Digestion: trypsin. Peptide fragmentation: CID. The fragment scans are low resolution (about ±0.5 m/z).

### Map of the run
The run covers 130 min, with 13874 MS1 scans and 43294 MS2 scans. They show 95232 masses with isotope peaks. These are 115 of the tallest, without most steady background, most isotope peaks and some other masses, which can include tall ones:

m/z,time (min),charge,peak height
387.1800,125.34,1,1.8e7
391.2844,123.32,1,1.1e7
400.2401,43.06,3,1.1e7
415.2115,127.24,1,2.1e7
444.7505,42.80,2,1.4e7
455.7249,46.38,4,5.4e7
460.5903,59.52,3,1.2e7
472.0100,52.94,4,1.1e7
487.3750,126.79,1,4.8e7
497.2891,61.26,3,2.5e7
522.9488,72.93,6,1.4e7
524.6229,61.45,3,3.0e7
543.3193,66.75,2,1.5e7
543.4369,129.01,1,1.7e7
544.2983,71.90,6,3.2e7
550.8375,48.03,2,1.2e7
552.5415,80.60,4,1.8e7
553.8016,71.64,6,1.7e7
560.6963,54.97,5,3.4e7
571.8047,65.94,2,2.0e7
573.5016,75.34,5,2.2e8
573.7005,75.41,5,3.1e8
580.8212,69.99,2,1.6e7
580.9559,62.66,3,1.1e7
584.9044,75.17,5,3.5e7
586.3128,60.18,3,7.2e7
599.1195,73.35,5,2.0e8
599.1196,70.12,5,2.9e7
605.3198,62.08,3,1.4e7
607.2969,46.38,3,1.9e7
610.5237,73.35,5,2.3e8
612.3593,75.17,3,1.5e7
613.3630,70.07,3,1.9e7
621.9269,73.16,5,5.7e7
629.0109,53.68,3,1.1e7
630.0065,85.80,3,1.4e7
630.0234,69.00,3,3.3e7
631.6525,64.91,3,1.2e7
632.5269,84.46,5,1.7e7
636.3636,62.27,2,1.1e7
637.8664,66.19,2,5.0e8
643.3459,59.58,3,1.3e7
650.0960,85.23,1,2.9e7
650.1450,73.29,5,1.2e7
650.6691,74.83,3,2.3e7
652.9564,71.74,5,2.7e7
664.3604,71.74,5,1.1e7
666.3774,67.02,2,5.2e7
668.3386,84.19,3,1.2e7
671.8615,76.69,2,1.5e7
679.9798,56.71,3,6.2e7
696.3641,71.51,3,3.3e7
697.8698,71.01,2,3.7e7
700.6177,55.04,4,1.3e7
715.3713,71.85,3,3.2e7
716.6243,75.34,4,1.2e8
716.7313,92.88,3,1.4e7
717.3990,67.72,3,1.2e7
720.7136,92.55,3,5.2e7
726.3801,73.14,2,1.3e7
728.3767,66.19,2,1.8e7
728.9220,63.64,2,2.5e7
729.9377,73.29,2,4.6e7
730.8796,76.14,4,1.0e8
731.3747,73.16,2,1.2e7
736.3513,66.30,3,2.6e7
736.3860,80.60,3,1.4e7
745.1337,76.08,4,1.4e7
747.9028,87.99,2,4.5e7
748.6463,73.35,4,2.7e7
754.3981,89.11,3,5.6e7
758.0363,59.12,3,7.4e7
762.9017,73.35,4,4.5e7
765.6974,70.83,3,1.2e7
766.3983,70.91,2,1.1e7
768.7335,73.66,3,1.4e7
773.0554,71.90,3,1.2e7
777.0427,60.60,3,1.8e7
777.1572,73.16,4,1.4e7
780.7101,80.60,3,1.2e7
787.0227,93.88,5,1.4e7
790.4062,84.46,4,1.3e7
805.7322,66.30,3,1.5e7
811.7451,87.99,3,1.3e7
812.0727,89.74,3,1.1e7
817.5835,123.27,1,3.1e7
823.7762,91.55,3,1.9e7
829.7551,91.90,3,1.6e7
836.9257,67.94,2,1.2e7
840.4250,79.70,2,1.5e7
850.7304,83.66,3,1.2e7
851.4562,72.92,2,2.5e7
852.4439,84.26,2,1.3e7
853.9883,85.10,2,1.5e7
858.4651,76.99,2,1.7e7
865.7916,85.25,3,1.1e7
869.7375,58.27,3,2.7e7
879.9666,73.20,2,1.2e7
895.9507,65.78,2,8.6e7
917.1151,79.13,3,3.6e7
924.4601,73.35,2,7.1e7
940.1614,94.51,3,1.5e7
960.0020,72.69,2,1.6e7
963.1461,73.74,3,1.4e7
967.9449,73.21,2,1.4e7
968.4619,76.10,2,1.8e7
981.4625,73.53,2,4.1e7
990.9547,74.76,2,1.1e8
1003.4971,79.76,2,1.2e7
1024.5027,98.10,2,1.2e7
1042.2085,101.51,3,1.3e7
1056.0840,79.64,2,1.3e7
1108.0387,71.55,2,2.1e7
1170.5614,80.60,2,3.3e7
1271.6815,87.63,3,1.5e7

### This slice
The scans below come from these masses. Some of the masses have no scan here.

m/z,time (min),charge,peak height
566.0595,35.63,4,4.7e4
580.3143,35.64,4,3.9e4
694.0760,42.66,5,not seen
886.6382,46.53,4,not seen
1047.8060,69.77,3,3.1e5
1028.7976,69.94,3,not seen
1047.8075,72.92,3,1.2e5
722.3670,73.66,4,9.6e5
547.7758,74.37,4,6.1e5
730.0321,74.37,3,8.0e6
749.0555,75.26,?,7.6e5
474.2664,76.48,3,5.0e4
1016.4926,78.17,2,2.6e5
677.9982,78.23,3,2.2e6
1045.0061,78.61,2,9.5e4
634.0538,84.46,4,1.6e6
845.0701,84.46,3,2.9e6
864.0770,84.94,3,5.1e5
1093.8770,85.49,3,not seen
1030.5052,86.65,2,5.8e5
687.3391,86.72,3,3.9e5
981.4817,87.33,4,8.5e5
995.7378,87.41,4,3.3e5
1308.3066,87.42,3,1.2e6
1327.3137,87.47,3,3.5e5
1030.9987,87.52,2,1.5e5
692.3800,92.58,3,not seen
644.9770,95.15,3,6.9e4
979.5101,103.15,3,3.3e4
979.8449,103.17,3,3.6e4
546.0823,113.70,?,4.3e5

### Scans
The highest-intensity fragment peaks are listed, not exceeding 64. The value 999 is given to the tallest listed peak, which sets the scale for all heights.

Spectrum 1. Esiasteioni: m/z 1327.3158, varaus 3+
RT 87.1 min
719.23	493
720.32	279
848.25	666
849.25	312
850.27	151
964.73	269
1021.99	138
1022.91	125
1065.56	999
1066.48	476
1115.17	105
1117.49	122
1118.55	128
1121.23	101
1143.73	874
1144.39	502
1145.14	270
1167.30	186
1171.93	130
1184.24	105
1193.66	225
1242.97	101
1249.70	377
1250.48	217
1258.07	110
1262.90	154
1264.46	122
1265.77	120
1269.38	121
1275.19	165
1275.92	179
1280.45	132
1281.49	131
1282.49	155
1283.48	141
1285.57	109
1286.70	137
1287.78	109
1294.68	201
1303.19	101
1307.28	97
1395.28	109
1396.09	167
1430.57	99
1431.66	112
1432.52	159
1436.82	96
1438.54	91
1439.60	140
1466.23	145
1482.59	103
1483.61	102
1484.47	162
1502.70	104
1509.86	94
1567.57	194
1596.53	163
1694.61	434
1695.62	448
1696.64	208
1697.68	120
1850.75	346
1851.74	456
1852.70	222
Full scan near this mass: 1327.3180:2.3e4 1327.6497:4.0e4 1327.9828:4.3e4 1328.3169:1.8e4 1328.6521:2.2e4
Peptide call: (cam)-ALC(cam)GFTEAAAQAAYLVGVSDPNSQAGQQGLVEPTQFAR
Probability correct: 35%
Could also be: anything else (65%)
Annotation: 719.23 y6; 720.32 y6 isotope; 848.25 y7; 849.25 y7 isotope; 1021.99 y19^2; 1065.56 y20^2; 1115.17 y21^2; 1117.49 y10; 1143.73 y22^2; 1249.70 y24^2; 1275.92 b25^2; 1430.57 y13; 1432.52 b28^2; 1466.23 y28^2; 1482.59 b14; 1483.61 b14 isotope; 1567.57 a15; 1694.61 b16; 1695.62 b16 isotope; 1850.75 b18; 1851.74 b18 isotope

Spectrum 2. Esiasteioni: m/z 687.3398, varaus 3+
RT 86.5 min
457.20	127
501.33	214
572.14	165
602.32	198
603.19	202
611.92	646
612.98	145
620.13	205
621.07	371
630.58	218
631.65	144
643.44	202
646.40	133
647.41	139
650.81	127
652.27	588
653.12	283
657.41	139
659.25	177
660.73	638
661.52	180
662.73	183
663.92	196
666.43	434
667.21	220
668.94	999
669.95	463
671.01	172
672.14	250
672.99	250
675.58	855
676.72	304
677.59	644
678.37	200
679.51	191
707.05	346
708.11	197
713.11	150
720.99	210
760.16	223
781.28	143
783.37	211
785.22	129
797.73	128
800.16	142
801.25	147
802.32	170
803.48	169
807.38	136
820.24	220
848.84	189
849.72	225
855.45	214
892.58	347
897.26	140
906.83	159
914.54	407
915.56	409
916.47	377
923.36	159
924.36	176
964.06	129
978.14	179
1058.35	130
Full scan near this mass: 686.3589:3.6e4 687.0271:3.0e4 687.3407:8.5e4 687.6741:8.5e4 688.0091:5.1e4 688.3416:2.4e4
Peptide call: TIDIEPDIETLLSQQSGNS
Probability correct: 90%
Annotation: 572.14 b5; 611.92 b11-18^2; 620.13 y6; 621.07 b11^2; 677.59 b12^2; 707.05 y7; 708.11 y7 isotope; 720.99 b13^2; 820.24 y8; 848.84 b15^2; 892.58 b16^2; 897.26 b8; 978.14 b18^2

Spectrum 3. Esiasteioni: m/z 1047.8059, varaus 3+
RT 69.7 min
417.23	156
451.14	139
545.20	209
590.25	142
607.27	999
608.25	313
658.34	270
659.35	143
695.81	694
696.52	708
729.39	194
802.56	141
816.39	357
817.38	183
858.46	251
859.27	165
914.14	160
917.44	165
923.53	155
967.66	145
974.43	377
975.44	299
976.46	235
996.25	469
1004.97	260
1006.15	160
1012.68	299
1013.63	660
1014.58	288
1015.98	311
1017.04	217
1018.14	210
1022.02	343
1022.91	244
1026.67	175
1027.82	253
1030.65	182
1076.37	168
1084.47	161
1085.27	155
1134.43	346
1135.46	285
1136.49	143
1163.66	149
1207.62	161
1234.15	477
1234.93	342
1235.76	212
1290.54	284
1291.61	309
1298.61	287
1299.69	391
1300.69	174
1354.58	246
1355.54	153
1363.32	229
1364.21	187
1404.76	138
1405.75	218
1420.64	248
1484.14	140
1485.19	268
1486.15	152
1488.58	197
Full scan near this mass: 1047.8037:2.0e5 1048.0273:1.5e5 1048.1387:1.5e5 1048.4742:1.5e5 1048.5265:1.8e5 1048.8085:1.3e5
Peptide call: FWEVIGEEH(cam)GIDC(cam)AGSYC(cam)GTSALQLER
Probability correct: 55%
Could also be: FWEVIGEEHGID(cam)C(cam)AGSYC(cam)GTSALQLER (5%); anything else (40%)
Annotation for the leading candidate: 417.23 y3; 545.20 y4; 658.34 y5; 659.35 y5 isotope; 729.39 y6; 816.39 y7; 817.38 y7 isotope; 917.44 y8; 974.43 y9; 975.44 y9 isotope; 1076.37 y19^2; 1084.47 b18^2; 1134.43 y10; 1135.46 y10 isotope; 1163.66 b20^2; 1234.15 y22^2; 1290.54 y23^2; 1354.58 b11; 1355.54 b11 isotope; 1363.32 b24^2; 1404.76 y25^2; 1484.14 b26^2

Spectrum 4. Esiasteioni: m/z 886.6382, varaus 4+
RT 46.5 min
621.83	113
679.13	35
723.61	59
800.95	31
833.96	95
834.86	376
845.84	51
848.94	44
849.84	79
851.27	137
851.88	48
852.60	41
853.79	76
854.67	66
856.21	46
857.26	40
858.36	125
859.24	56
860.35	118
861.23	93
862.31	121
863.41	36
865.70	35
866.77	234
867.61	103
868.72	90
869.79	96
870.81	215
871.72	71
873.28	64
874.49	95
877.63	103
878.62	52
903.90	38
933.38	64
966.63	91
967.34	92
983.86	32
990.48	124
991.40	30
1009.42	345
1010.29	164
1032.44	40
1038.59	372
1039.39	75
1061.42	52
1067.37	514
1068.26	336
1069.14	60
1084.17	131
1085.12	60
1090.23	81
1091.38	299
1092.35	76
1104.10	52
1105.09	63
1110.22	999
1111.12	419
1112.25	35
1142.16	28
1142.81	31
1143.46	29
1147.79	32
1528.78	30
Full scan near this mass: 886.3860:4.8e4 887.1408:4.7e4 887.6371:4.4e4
Peptide call: NTGASSGATSEESTEAEFC(cam)RIDKPLC(cam)HSEDEK with an M+1 precursor
Probability correct: 98%
Annotation: 621.83 y10^2; 869.79 b18-18^2; 966.63 y24^3; 967.34 y15^2; 990.48 y25^3; 1009.42 y26^3; 1038.59 y27^3; 1067.37 y17^2 or y28^3; 1110.22 y30^3

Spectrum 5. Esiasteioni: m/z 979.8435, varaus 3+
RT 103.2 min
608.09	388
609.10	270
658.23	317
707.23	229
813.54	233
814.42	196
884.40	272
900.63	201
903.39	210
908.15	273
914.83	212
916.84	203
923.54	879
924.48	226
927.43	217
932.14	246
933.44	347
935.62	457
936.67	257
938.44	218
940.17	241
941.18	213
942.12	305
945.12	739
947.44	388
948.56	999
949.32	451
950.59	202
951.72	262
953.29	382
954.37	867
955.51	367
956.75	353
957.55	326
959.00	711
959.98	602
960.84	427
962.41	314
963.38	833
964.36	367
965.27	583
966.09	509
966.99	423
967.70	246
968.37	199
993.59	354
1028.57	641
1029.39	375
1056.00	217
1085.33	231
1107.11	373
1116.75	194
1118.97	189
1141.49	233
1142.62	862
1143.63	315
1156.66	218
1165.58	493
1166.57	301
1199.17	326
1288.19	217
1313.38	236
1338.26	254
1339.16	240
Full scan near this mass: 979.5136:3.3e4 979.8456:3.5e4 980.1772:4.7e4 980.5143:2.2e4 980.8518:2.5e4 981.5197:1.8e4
Peptide call: VATLTSQLSANANLVAAFEQSLVNMTSR with an M+1 precursor
Probability correct: 40%
Could also be: VATLTSQLSANANLVAAFEQ(deam)SLVNMTSR (10%); anything else (50%)
Annotation for the leading candidate: 608.09 y5; 707.23 y6; 813.54 b17^2; 884.40 b9-17; 951.72 b19^2; 1118.97 y21^2; 1165.58 b23^2; 1338.26 b26^2

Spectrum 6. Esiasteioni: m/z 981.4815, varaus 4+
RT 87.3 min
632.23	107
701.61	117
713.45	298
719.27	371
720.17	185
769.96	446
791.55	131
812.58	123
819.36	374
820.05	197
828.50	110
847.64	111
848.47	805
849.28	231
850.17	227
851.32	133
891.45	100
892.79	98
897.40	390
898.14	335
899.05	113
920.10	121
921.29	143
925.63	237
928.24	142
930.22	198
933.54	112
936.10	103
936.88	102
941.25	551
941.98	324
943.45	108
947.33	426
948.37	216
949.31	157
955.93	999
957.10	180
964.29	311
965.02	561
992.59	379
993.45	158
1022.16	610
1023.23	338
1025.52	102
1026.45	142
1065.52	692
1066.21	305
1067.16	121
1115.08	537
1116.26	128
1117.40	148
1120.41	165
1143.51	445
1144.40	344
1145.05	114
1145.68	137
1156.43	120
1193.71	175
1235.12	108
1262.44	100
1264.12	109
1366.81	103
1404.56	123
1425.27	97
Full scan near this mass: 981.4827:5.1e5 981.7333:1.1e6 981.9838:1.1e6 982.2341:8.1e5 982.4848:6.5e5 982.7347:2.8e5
Peptide call: ALC(cam)GFTEAAAQAAYLVGVSDPNSQAGQQGLVEPTQFAR
Probability correct: 90%
Annotation: 632.23 b6-18; 719.27 y6; 720.17 y6 isotope; 848.47 y7; 849.28 y7 isotope; 921.29 b9; 941.25 b19^2; 947.33 y8; 948.37 y8 isotope; 1022.16 y19^2; 1065.52 y20^2; 1115.08 y21^2; 1117.40 y10; 1120.41 b11; 1143.51 y22^2; 1262.44 b13; 1366.81 y26^2

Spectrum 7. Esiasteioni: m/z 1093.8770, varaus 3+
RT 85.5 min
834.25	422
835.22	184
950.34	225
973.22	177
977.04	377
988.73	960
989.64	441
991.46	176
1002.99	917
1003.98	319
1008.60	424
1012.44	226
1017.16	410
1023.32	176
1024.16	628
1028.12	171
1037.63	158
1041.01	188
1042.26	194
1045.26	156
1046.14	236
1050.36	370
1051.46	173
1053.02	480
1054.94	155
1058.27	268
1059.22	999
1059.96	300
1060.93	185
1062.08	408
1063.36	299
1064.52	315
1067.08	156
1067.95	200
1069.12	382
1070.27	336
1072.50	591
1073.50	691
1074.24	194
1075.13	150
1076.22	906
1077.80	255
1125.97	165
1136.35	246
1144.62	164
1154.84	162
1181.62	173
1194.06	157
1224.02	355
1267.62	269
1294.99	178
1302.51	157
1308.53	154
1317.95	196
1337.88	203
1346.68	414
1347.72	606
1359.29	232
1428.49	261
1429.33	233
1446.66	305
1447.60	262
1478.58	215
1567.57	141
Peptide call: not identified

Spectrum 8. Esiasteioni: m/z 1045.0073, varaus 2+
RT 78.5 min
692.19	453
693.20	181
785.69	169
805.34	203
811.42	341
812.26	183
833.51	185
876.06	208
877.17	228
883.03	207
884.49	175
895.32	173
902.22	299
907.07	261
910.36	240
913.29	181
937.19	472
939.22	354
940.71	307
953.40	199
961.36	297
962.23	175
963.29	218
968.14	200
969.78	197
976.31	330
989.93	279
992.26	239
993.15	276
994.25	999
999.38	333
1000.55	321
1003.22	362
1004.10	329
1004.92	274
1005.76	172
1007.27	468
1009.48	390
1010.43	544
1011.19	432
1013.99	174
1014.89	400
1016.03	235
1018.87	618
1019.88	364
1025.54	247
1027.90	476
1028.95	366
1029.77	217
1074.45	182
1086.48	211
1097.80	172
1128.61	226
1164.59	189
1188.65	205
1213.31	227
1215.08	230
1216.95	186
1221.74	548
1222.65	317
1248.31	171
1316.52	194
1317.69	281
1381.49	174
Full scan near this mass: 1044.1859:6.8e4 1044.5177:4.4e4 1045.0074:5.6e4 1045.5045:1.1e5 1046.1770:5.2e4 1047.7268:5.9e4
Peptide call: unknown

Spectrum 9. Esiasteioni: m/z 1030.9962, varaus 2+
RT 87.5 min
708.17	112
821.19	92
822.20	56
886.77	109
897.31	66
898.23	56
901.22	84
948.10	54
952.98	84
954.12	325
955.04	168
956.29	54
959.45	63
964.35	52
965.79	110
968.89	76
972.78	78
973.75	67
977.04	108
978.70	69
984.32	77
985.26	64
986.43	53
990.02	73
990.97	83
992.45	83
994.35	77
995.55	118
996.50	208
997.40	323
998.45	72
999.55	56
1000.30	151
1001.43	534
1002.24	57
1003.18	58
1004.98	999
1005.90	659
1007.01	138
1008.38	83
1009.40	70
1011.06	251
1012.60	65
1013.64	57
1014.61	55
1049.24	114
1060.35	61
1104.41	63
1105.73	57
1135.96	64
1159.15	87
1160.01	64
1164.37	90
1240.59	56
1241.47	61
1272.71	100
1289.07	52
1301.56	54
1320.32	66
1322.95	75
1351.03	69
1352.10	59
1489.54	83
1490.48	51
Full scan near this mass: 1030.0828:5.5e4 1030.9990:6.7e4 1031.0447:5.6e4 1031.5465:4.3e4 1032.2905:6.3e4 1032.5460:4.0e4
Peptide call: TIDIEPDIETLLSQ(deam)QSGNS
Probability correct: 10%
Could also be: TIDIEPDIETLLSQQSGN(deam)S (10%); TIDIEPDIETLLSQQ(deam)SGNS (5%); anything else (75%)
Annotation for the leading candidate: 708.17 y7; 821.19 y8; 822.20 y8 isotope; 897.31 b8; 1008.38 b9-18; 1164.37 y11; 1240.59 b11; 1489.54 y14; 1490.48 y14 isotope

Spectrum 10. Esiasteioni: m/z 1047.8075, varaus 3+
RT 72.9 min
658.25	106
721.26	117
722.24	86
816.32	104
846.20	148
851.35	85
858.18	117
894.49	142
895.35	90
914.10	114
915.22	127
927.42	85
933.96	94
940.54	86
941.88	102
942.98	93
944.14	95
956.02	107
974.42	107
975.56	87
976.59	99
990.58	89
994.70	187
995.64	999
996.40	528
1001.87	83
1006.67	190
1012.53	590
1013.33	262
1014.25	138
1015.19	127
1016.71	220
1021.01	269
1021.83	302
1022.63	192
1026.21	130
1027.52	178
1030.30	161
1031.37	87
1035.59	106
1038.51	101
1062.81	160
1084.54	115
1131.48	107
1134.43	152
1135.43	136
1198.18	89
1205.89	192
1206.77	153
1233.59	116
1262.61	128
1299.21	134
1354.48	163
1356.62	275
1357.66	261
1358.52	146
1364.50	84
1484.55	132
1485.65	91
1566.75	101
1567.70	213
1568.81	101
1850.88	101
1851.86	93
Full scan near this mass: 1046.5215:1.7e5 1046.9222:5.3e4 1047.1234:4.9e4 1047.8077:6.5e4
Peptide call: unknown

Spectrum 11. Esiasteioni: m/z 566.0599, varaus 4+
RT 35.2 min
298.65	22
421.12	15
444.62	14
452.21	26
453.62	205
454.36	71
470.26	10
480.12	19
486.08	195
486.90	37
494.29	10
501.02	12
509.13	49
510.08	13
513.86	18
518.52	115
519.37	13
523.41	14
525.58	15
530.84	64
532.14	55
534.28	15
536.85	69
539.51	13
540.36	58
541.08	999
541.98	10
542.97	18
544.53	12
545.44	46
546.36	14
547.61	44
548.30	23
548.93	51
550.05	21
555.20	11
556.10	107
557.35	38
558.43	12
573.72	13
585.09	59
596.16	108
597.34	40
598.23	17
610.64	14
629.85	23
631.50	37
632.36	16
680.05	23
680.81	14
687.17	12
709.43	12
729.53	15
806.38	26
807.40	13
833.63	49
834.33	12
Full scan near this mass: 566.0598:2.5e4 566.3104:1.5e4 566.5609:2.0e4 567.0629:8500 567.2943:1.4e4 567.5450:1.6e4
Peptide call: RKEEPPSLRPAPPPISGGGYR
Probability correct: 99%
Annotation: 298.65 y6^2; 453.62 b12^3; 486.08 b13^3; 518.52 b14^3; 541.08 y16^3; 556.10 b15^3; 596.16 y6; 597.34 y6 isotope; 631.50 b11^2; 680.05 b12^2; 833.63 b15^2

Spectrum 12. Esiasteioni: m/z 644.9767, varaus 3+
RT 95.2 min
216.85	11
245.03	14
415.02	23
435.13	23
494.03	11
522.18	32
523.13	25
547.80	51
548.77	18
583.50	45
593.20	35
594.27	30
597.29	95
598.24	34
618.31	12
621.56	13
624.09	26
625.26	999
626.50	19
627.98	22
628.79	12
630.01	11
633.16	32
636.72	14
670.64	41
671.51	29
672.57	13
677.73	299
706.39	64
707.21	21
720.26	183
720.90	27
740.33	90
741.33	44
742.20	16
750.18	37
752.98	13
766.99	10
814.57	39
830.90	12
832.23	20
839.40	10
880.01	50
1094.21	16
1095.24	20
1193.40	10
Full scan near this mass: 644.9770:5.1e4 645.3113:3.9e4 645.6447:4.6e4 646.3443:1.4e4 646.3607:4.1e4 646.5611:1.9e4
Peptide call: (cam)-FGVEQDVDM(ox)VFASFIR
Probability correct: 35%
Could also be: anything else (65%)
Annotation: 435.13 y3; 522.18 y4; 547.80 b9^2; 593.20 y5; 597.29 b10^2; 670.64 b11^2; 706.39 b12^2; 740.33 y6; 741.33 y6 isotope; 880.01 b15^2; 1193.40 b10

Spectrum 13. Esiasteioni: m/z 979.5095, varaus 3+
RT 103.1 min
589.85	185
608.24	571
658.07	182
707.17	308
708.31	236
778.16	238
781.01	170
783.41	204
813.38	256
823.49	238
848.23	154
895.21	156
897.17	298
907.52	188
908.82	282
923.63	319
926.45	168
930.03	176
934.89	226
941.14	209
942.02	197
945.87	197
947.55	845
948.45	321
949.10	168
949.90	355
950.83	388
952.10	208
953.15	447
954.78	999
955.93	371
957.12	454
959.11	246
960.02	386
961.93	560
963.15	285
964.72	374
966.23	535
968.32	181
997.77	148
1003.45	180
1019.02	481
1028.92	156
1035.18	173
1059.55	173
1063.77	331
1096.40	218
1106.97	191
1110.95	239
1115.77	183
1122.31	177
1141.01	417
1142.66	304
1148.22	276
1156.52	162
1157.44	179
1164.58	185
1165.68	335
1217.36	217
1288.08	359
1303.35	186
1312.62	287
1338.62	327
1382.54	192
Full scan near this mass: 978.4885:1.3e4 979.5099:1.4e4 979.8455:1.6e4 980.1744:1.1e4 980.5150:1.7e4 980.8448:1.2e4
Peptide call: VATLTSQLSANANLVAAFEQSLVNMTSR
Probability correct: 90%
Annotation: 608.24 y5; 707.17 y6; 778.16 b16^2; 813.38 b17^2; 907.52 y8; 926.45 y17^2; 1019.02 y19^2; 1059.55 b21^2; 1115.77 b22^2; 1157.44 b12; 1164.58 y10; 1288.08 b25^2; 1338.62 b26^2; 1382.54 y12

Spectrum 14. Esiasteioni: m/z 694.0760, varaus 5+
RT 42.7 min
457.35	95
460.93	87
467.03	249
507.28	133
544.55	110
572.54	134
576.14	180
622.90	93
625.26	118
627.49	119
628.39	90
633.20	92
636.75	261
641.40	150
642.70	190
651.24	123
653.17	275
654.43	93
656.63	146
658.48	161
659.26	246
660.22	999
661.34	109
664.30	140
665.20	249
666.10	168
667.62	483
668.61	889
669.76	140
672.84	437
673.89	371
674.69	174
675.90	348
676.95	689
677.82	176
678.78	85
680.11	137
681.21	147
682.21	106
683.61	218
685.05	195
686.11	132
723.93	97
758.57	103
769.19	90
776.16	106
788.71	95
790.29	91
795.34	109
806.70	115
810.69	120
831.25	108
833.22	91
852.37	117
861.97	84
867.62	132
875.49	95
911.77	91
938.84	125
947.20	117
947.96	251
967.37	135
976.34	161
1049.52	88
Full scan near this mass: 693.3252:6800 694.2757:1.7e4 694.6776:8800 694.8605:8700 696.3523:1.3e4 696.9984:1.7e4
Peptide call: unidentified

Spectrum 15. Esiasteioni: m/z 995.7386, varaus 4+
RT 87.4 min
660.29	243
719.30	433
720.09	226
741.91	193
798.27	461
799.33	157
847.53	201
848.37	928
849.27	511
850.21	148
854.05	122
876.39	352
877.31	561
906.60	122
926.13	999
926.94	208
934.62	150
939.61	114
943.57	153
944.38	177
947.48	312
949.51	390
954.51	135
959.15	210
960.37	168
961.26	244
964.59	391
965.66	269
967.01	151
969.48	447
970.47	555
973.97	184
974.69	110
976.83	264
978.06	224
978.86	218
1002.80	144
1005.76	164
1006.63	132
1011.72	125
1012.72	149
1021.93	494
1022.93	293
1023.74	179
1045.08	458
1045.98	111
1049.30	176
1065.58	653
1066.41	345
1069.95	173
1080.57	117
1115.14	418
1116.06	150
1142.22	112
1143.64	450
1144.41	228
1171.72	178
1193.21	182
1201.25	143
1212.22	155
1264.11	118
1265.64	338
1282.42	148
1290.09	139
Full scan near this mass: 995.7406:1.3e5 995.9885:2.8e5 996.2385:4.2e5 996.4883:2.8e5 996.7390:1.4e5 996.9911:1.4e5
Peptide call: no confident match

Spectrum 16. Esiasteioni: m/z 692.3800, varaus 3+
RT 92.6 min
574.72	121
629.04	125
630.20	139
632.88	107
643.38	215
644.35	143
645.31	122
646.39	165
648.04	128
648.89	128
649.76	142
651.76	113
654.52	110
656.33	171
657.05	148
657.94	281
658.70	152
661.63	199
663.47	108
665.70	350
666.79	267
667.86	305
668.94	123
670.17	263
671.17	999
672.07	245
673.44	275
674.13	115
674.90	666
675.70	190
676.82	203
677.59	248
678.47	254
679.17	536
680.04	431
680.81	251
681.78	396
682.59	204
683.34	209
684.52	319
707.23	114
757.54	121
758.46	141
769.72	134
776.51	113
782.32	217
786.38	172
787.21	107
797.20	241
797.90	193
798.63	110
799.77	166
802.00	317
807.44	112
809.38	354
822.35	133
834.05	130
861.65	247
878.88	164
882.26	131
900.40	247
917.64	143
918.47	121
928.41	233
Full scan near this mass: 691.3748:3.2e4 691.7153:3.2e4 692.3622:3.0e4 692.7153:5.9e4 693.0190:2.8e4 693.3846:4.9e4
Peptide call: no peptide assigned

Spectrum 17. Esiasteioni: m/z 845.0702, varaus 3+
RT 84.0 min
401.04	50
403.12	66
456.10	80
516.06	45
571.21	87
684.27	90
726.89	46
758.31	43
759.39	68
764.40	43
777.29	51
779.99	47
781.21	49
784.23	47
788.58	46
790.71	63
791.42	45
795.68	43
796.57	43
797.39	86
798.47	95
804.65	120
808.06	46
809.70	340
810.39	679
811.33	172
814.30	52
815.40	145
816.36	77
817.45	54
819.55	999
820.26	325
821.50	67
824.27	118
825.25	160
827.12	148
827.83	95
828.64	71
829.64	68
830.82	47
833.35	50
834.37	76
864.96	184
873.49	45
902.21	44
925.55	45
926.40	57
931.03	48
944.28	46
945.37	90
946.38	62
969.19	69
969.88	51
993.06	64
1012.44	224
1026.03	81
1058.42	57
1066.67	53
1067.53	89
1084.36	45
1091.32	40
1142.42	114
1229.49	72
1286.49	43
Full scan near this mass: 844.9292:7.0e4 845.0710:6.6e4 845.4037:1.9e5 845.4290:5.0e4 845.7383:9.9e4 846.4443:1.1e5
Peptide call: REDPTFQALEDFGTELIDSGHR
Probability correct: 90%
Annotation: 401.04 b3; 456.10 y4; 571.21 y5; 684.27 y6; 797.39 y7; 804.65 b14^2; 925.55 b16^2; 926.40 y8; 945.37 b8; 946.38 b8 isotope; 1058.42 b9

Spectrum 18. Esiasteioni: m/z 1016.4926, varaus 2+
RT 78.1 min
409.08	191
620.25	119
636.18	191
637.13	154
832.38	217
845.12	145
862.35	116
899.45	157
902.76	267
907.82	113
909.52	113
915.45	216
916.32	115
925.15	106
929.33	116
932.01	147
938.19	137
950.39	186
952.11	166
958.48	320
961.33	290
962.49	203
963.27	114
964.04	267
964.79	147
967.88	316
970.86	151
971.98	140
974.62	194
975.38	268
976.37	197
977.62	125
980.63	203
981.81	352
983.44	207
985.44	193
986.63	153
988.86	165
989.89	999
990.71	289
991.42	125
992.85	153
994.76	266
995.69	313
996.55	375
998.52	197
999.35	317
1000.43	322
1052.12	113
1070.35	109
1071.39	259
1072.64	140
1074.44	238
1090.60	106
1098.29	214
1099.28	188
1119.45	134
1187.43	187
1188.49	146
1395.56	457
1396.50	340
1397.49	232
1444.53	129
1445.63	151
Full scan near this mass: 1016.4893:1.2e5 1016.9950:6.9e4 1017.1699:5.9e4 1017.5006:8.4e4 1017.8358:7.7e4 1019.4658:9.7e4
Peptide call: GHYTEGAELIENVMDVVR
Probability correct: 90%
Annotation: 832.38 y7; 845.12 b8; 958.48 b9; 961.33 y8; 962.49 y8 isotope; 1071.39 b10; 1074.44 y9; 1187.43 y10; 1188.49 y10 isotope; 1395.56 b13-18; 1396.50 b13-18 isotope; 1444.53 y13

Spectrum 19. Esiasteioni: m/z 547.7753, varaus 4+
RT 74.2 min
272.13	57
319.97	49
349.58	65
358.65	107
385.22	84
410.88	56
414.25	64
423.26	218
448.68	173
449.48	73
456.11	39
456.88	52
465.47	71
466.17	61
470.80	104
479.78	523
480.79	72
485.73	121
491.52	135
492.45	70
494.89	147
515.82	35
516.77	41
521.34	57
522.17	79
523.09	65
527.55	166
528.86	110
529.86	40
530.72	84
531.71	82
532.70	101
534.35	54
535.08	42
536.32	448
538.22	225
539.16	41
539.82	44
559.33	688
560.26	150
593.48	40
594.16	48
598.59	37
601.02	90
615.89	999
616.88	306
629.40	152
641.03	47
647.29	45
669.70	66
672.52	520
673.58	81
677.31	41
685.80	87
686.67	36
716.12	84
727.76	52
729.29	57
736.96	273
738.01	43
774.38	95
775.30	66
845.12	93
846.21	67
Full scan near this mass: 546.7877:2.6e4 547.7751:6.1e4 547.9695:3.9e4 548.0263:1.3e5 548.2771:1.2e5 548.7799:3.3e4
Peptide call: GHYTEGAELIENVMDVVRR
Probability correct: 90%
Annotation: 358.65 b7^2; 423.26 b8^2; 470.80 b9-18^2; 479.78 b9^2; 494.89 y8^2; 527.55 b10-18^2; 536.32 b10^2; 559.33 y9^2; 601.02 b11^2; 615.89 y10^2; 672.52 y11^2; 716.12 b7; 736.96 y12^2

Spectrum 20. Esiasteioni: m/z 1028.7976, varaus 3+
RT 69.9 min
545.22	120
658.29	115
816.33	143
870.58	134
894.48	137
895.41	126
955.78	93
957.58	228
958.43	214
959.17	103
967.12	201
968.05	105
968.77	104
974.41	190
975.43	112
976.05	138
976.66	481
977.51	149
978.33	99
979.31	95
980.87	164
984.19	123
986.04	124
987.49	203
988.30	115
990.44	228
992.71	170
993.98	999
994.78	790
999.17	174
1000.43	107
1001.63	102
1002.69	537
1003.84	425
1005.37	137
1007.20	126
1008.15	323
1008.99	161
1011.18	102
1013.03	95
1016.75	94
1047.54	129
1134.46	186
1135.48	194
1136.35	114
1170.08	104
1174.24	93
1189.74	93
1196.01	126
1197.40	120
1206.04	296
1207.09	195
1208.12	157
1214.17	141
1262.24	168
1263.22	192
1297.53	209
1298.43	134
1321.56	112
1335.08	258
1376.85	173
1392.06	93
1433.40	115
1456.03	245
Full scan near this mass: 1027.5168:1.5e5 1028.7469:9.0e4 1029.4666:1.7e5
Peptide call: FWEVIGEEHGIDC(cam)AGSYC(cam)GTSALQLER
Probability correct: 90%
Annotation: 545.22 y4; 658.29 y5; 816.33 y7; 894.48 y16^2 or b16^2; 974.41 y9; 975.43 y9 isotope; 976.05 b17^2; 990.44 b8; 1134.46 y10; 1214.17 b22^2; 1262.24 y23^2; 1297.53 y11 or b11; 1456.03 b26^2

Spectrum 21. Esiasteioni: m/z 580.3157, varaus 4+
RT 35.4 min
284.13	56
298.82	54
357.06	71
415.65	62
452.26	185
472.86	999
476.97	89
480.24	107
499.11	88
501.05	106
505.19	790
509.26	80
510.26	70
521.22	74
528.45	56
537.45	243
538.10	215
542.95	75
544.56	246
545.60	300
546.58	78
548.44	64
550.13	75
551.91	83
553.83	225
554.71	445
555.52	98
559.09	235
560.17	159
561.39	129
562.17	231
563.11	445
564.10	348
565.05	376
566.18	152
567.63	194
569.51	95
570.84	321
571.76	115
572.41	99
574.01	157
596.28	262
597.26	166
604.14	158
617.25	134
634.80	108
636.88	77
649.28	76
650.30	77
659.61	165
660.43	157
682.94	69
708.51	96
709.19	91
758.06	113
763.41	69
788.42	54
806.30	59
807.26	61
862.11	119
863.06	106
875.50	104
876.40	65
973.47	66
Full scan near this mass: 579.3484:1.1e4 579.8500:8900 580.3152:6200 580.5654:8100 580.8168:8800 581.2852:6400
Peptide call: not identified

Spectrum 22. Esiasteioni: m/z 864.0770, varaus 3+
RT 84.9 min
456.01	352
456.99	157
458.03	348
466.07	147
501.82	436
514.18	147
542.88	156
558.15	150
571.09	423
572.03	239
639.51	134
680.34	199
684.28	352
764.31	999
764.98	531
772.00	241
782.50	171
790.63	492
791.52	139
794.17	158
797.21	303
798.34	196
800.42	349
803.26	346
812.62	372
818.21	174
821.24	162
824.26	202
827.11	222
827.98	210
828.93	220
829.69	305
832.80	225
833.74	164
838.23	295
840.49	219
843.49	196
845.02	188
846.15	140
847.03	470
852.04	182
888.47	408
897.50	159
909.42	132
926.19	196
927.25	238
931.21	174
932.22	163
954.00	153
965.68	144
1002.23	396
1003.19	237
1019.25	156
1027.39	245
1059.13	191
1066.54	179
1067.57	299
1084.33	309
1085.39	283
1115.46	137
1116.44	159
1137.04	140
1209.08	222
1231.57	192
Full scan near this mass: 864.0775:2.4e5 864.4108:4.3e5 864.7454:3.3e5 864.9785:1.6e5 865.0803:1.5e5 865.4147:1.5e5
Relative to scan 17, this peptide measures about 57.02 Da heavier. Shared peaks include scan 17's y4, y5, y6, y7 and y8. Shifted by that mass, divided by the ion's charge: that scan's b3 to 458.03, b8 to 1002.23, b9 to 1115.46, b14^2 to 832.80, b16^2 to 954.00.
Peptide call: (cam)-REDPTFQALEDFGTELIDSGHR
Probability correct: 55%
Could also be: RE(cam)DPTFQALEDFGTELIDSGHR (5%); RED(cam)PTFQALEDFGTELIDSGHR (5%); anything else (35%)
Annotation for the leading candidate: 456.01 y4; 458.03 b3; 466.07 b7^2; 501.82 b8^2; 514.18 y9^2; 558.15 b9^2; 571.09 y5; 680.34 b11^2; 684.28 y6; 782.50 b13^2; 797.21 y7; 798.34 y7 isotope; 803.26 b6; 832.80 b14^2; 888.47 b15-18^2; 897.50 b15^2; 926.19 y8; 931.21 b7; 954.00 b16^2; 1002.23 b8; 1003.19 b8 isotope; 1027.39 y9; 1084.33 y10; 1115.46 b9; 1231.57 y11

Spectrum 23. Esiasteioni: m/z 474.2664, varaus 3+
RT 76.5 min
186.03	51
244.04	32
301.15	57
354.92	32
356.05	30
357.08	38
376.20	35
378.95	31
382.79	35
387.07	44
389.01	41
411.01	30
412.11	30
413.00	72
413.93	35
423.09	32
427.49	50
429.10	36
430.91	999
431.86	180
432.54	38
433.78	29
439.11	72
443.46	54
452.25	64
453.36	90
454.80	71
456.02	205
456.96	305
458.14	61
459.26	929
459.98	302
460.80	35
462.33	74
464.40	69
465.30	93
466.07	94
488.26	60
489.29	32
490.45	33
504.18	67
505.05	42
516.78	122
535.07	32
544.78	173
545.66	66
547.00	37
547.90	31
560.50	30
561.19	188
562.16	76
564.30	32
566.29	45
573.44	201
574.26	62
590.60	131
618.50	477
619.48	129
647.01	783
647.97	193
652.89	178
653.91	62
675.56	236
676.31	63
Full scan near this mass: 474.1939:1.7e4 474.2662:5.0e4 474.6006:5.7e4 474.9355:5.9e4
Peptide call: no peptide assigned

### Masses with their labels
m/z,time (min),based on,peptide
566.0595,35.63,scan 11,RKEEPPSLRPAPPPISGGGYR
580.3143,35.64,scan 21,unlabelled
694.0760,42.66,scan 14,unlabelled
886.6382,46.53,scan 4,NTGASSGATSEESTEAEFC(cam)RIDKPLC(cam)HSEDEK with an M+1 precursor
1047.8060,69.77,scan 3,FWEVIGEEH(cam)GIDC(cam)AGSYC(cam)GTSALQLER (uncertain)
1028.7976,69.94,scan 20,FWEVIGEEHGIDC(cam)AGSYC(cam)GTSALQLER
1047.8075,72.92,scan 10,unlabelled
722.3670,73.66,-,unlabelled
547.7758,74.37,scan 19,GHYTEGAELIENVMDVVRR
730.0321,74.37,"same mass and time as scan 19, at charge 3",GHYTEGAELIENVMDVVRR
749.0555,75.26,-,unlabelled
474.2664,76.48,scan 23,unlabelled
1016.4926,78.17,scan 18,GHYTEGAELIENVMDVVR
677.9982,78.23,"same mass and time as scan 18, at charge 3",GHYTEGAELIENVMDVVR
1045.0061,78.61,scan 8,unlabelled
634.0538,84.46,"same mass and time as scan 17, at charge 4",REDPTFQALEDFGTELIDSGHR
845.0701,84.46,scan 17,REDPTFQALEDFGTELIDSGHR
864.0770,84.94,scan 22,(cam)-REDPTFQALEDFGTELIDSGHR (uncertain)
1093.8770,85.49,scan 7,unlabelled
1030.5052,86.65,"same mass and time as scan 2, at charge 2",TIDIEPDIETLLSQQSGNS
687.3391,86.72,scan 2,TIDIEPDIETLLSQQSGNS
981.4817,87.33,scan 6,ALC(cam)GFTEAAAQAAYLVGVSDPNSQAGQQGLVEPTQFAR
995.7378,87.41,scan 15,unlabelled
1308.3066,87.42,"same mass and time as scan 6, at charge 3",ALC(cam)GFTEAAAQAAYLVGVSDPNSQAGQQGLVEPTQFAR
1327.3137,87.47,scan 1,(cam)-ALC(cam)GFTEAAAQAAYLVGVSDPNSQAGQQGLVEPTQFAR (only a guess)
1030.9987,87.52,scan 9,TIDIEPDIETLLSQ(deam)QSGNS (only a guess)
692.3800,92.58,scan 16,unlabelled
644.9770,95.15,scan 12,(cam)-FGVEQDVDM(ox)VFASFIR (only a guess)
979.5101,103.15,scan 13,VATLTSQLSANANLVAAFEQSLVNMTSR
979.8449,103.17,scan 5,VATLTSQLSANANLVAAFEQSLVNMTSR with an M+1 precursor (only a guess)
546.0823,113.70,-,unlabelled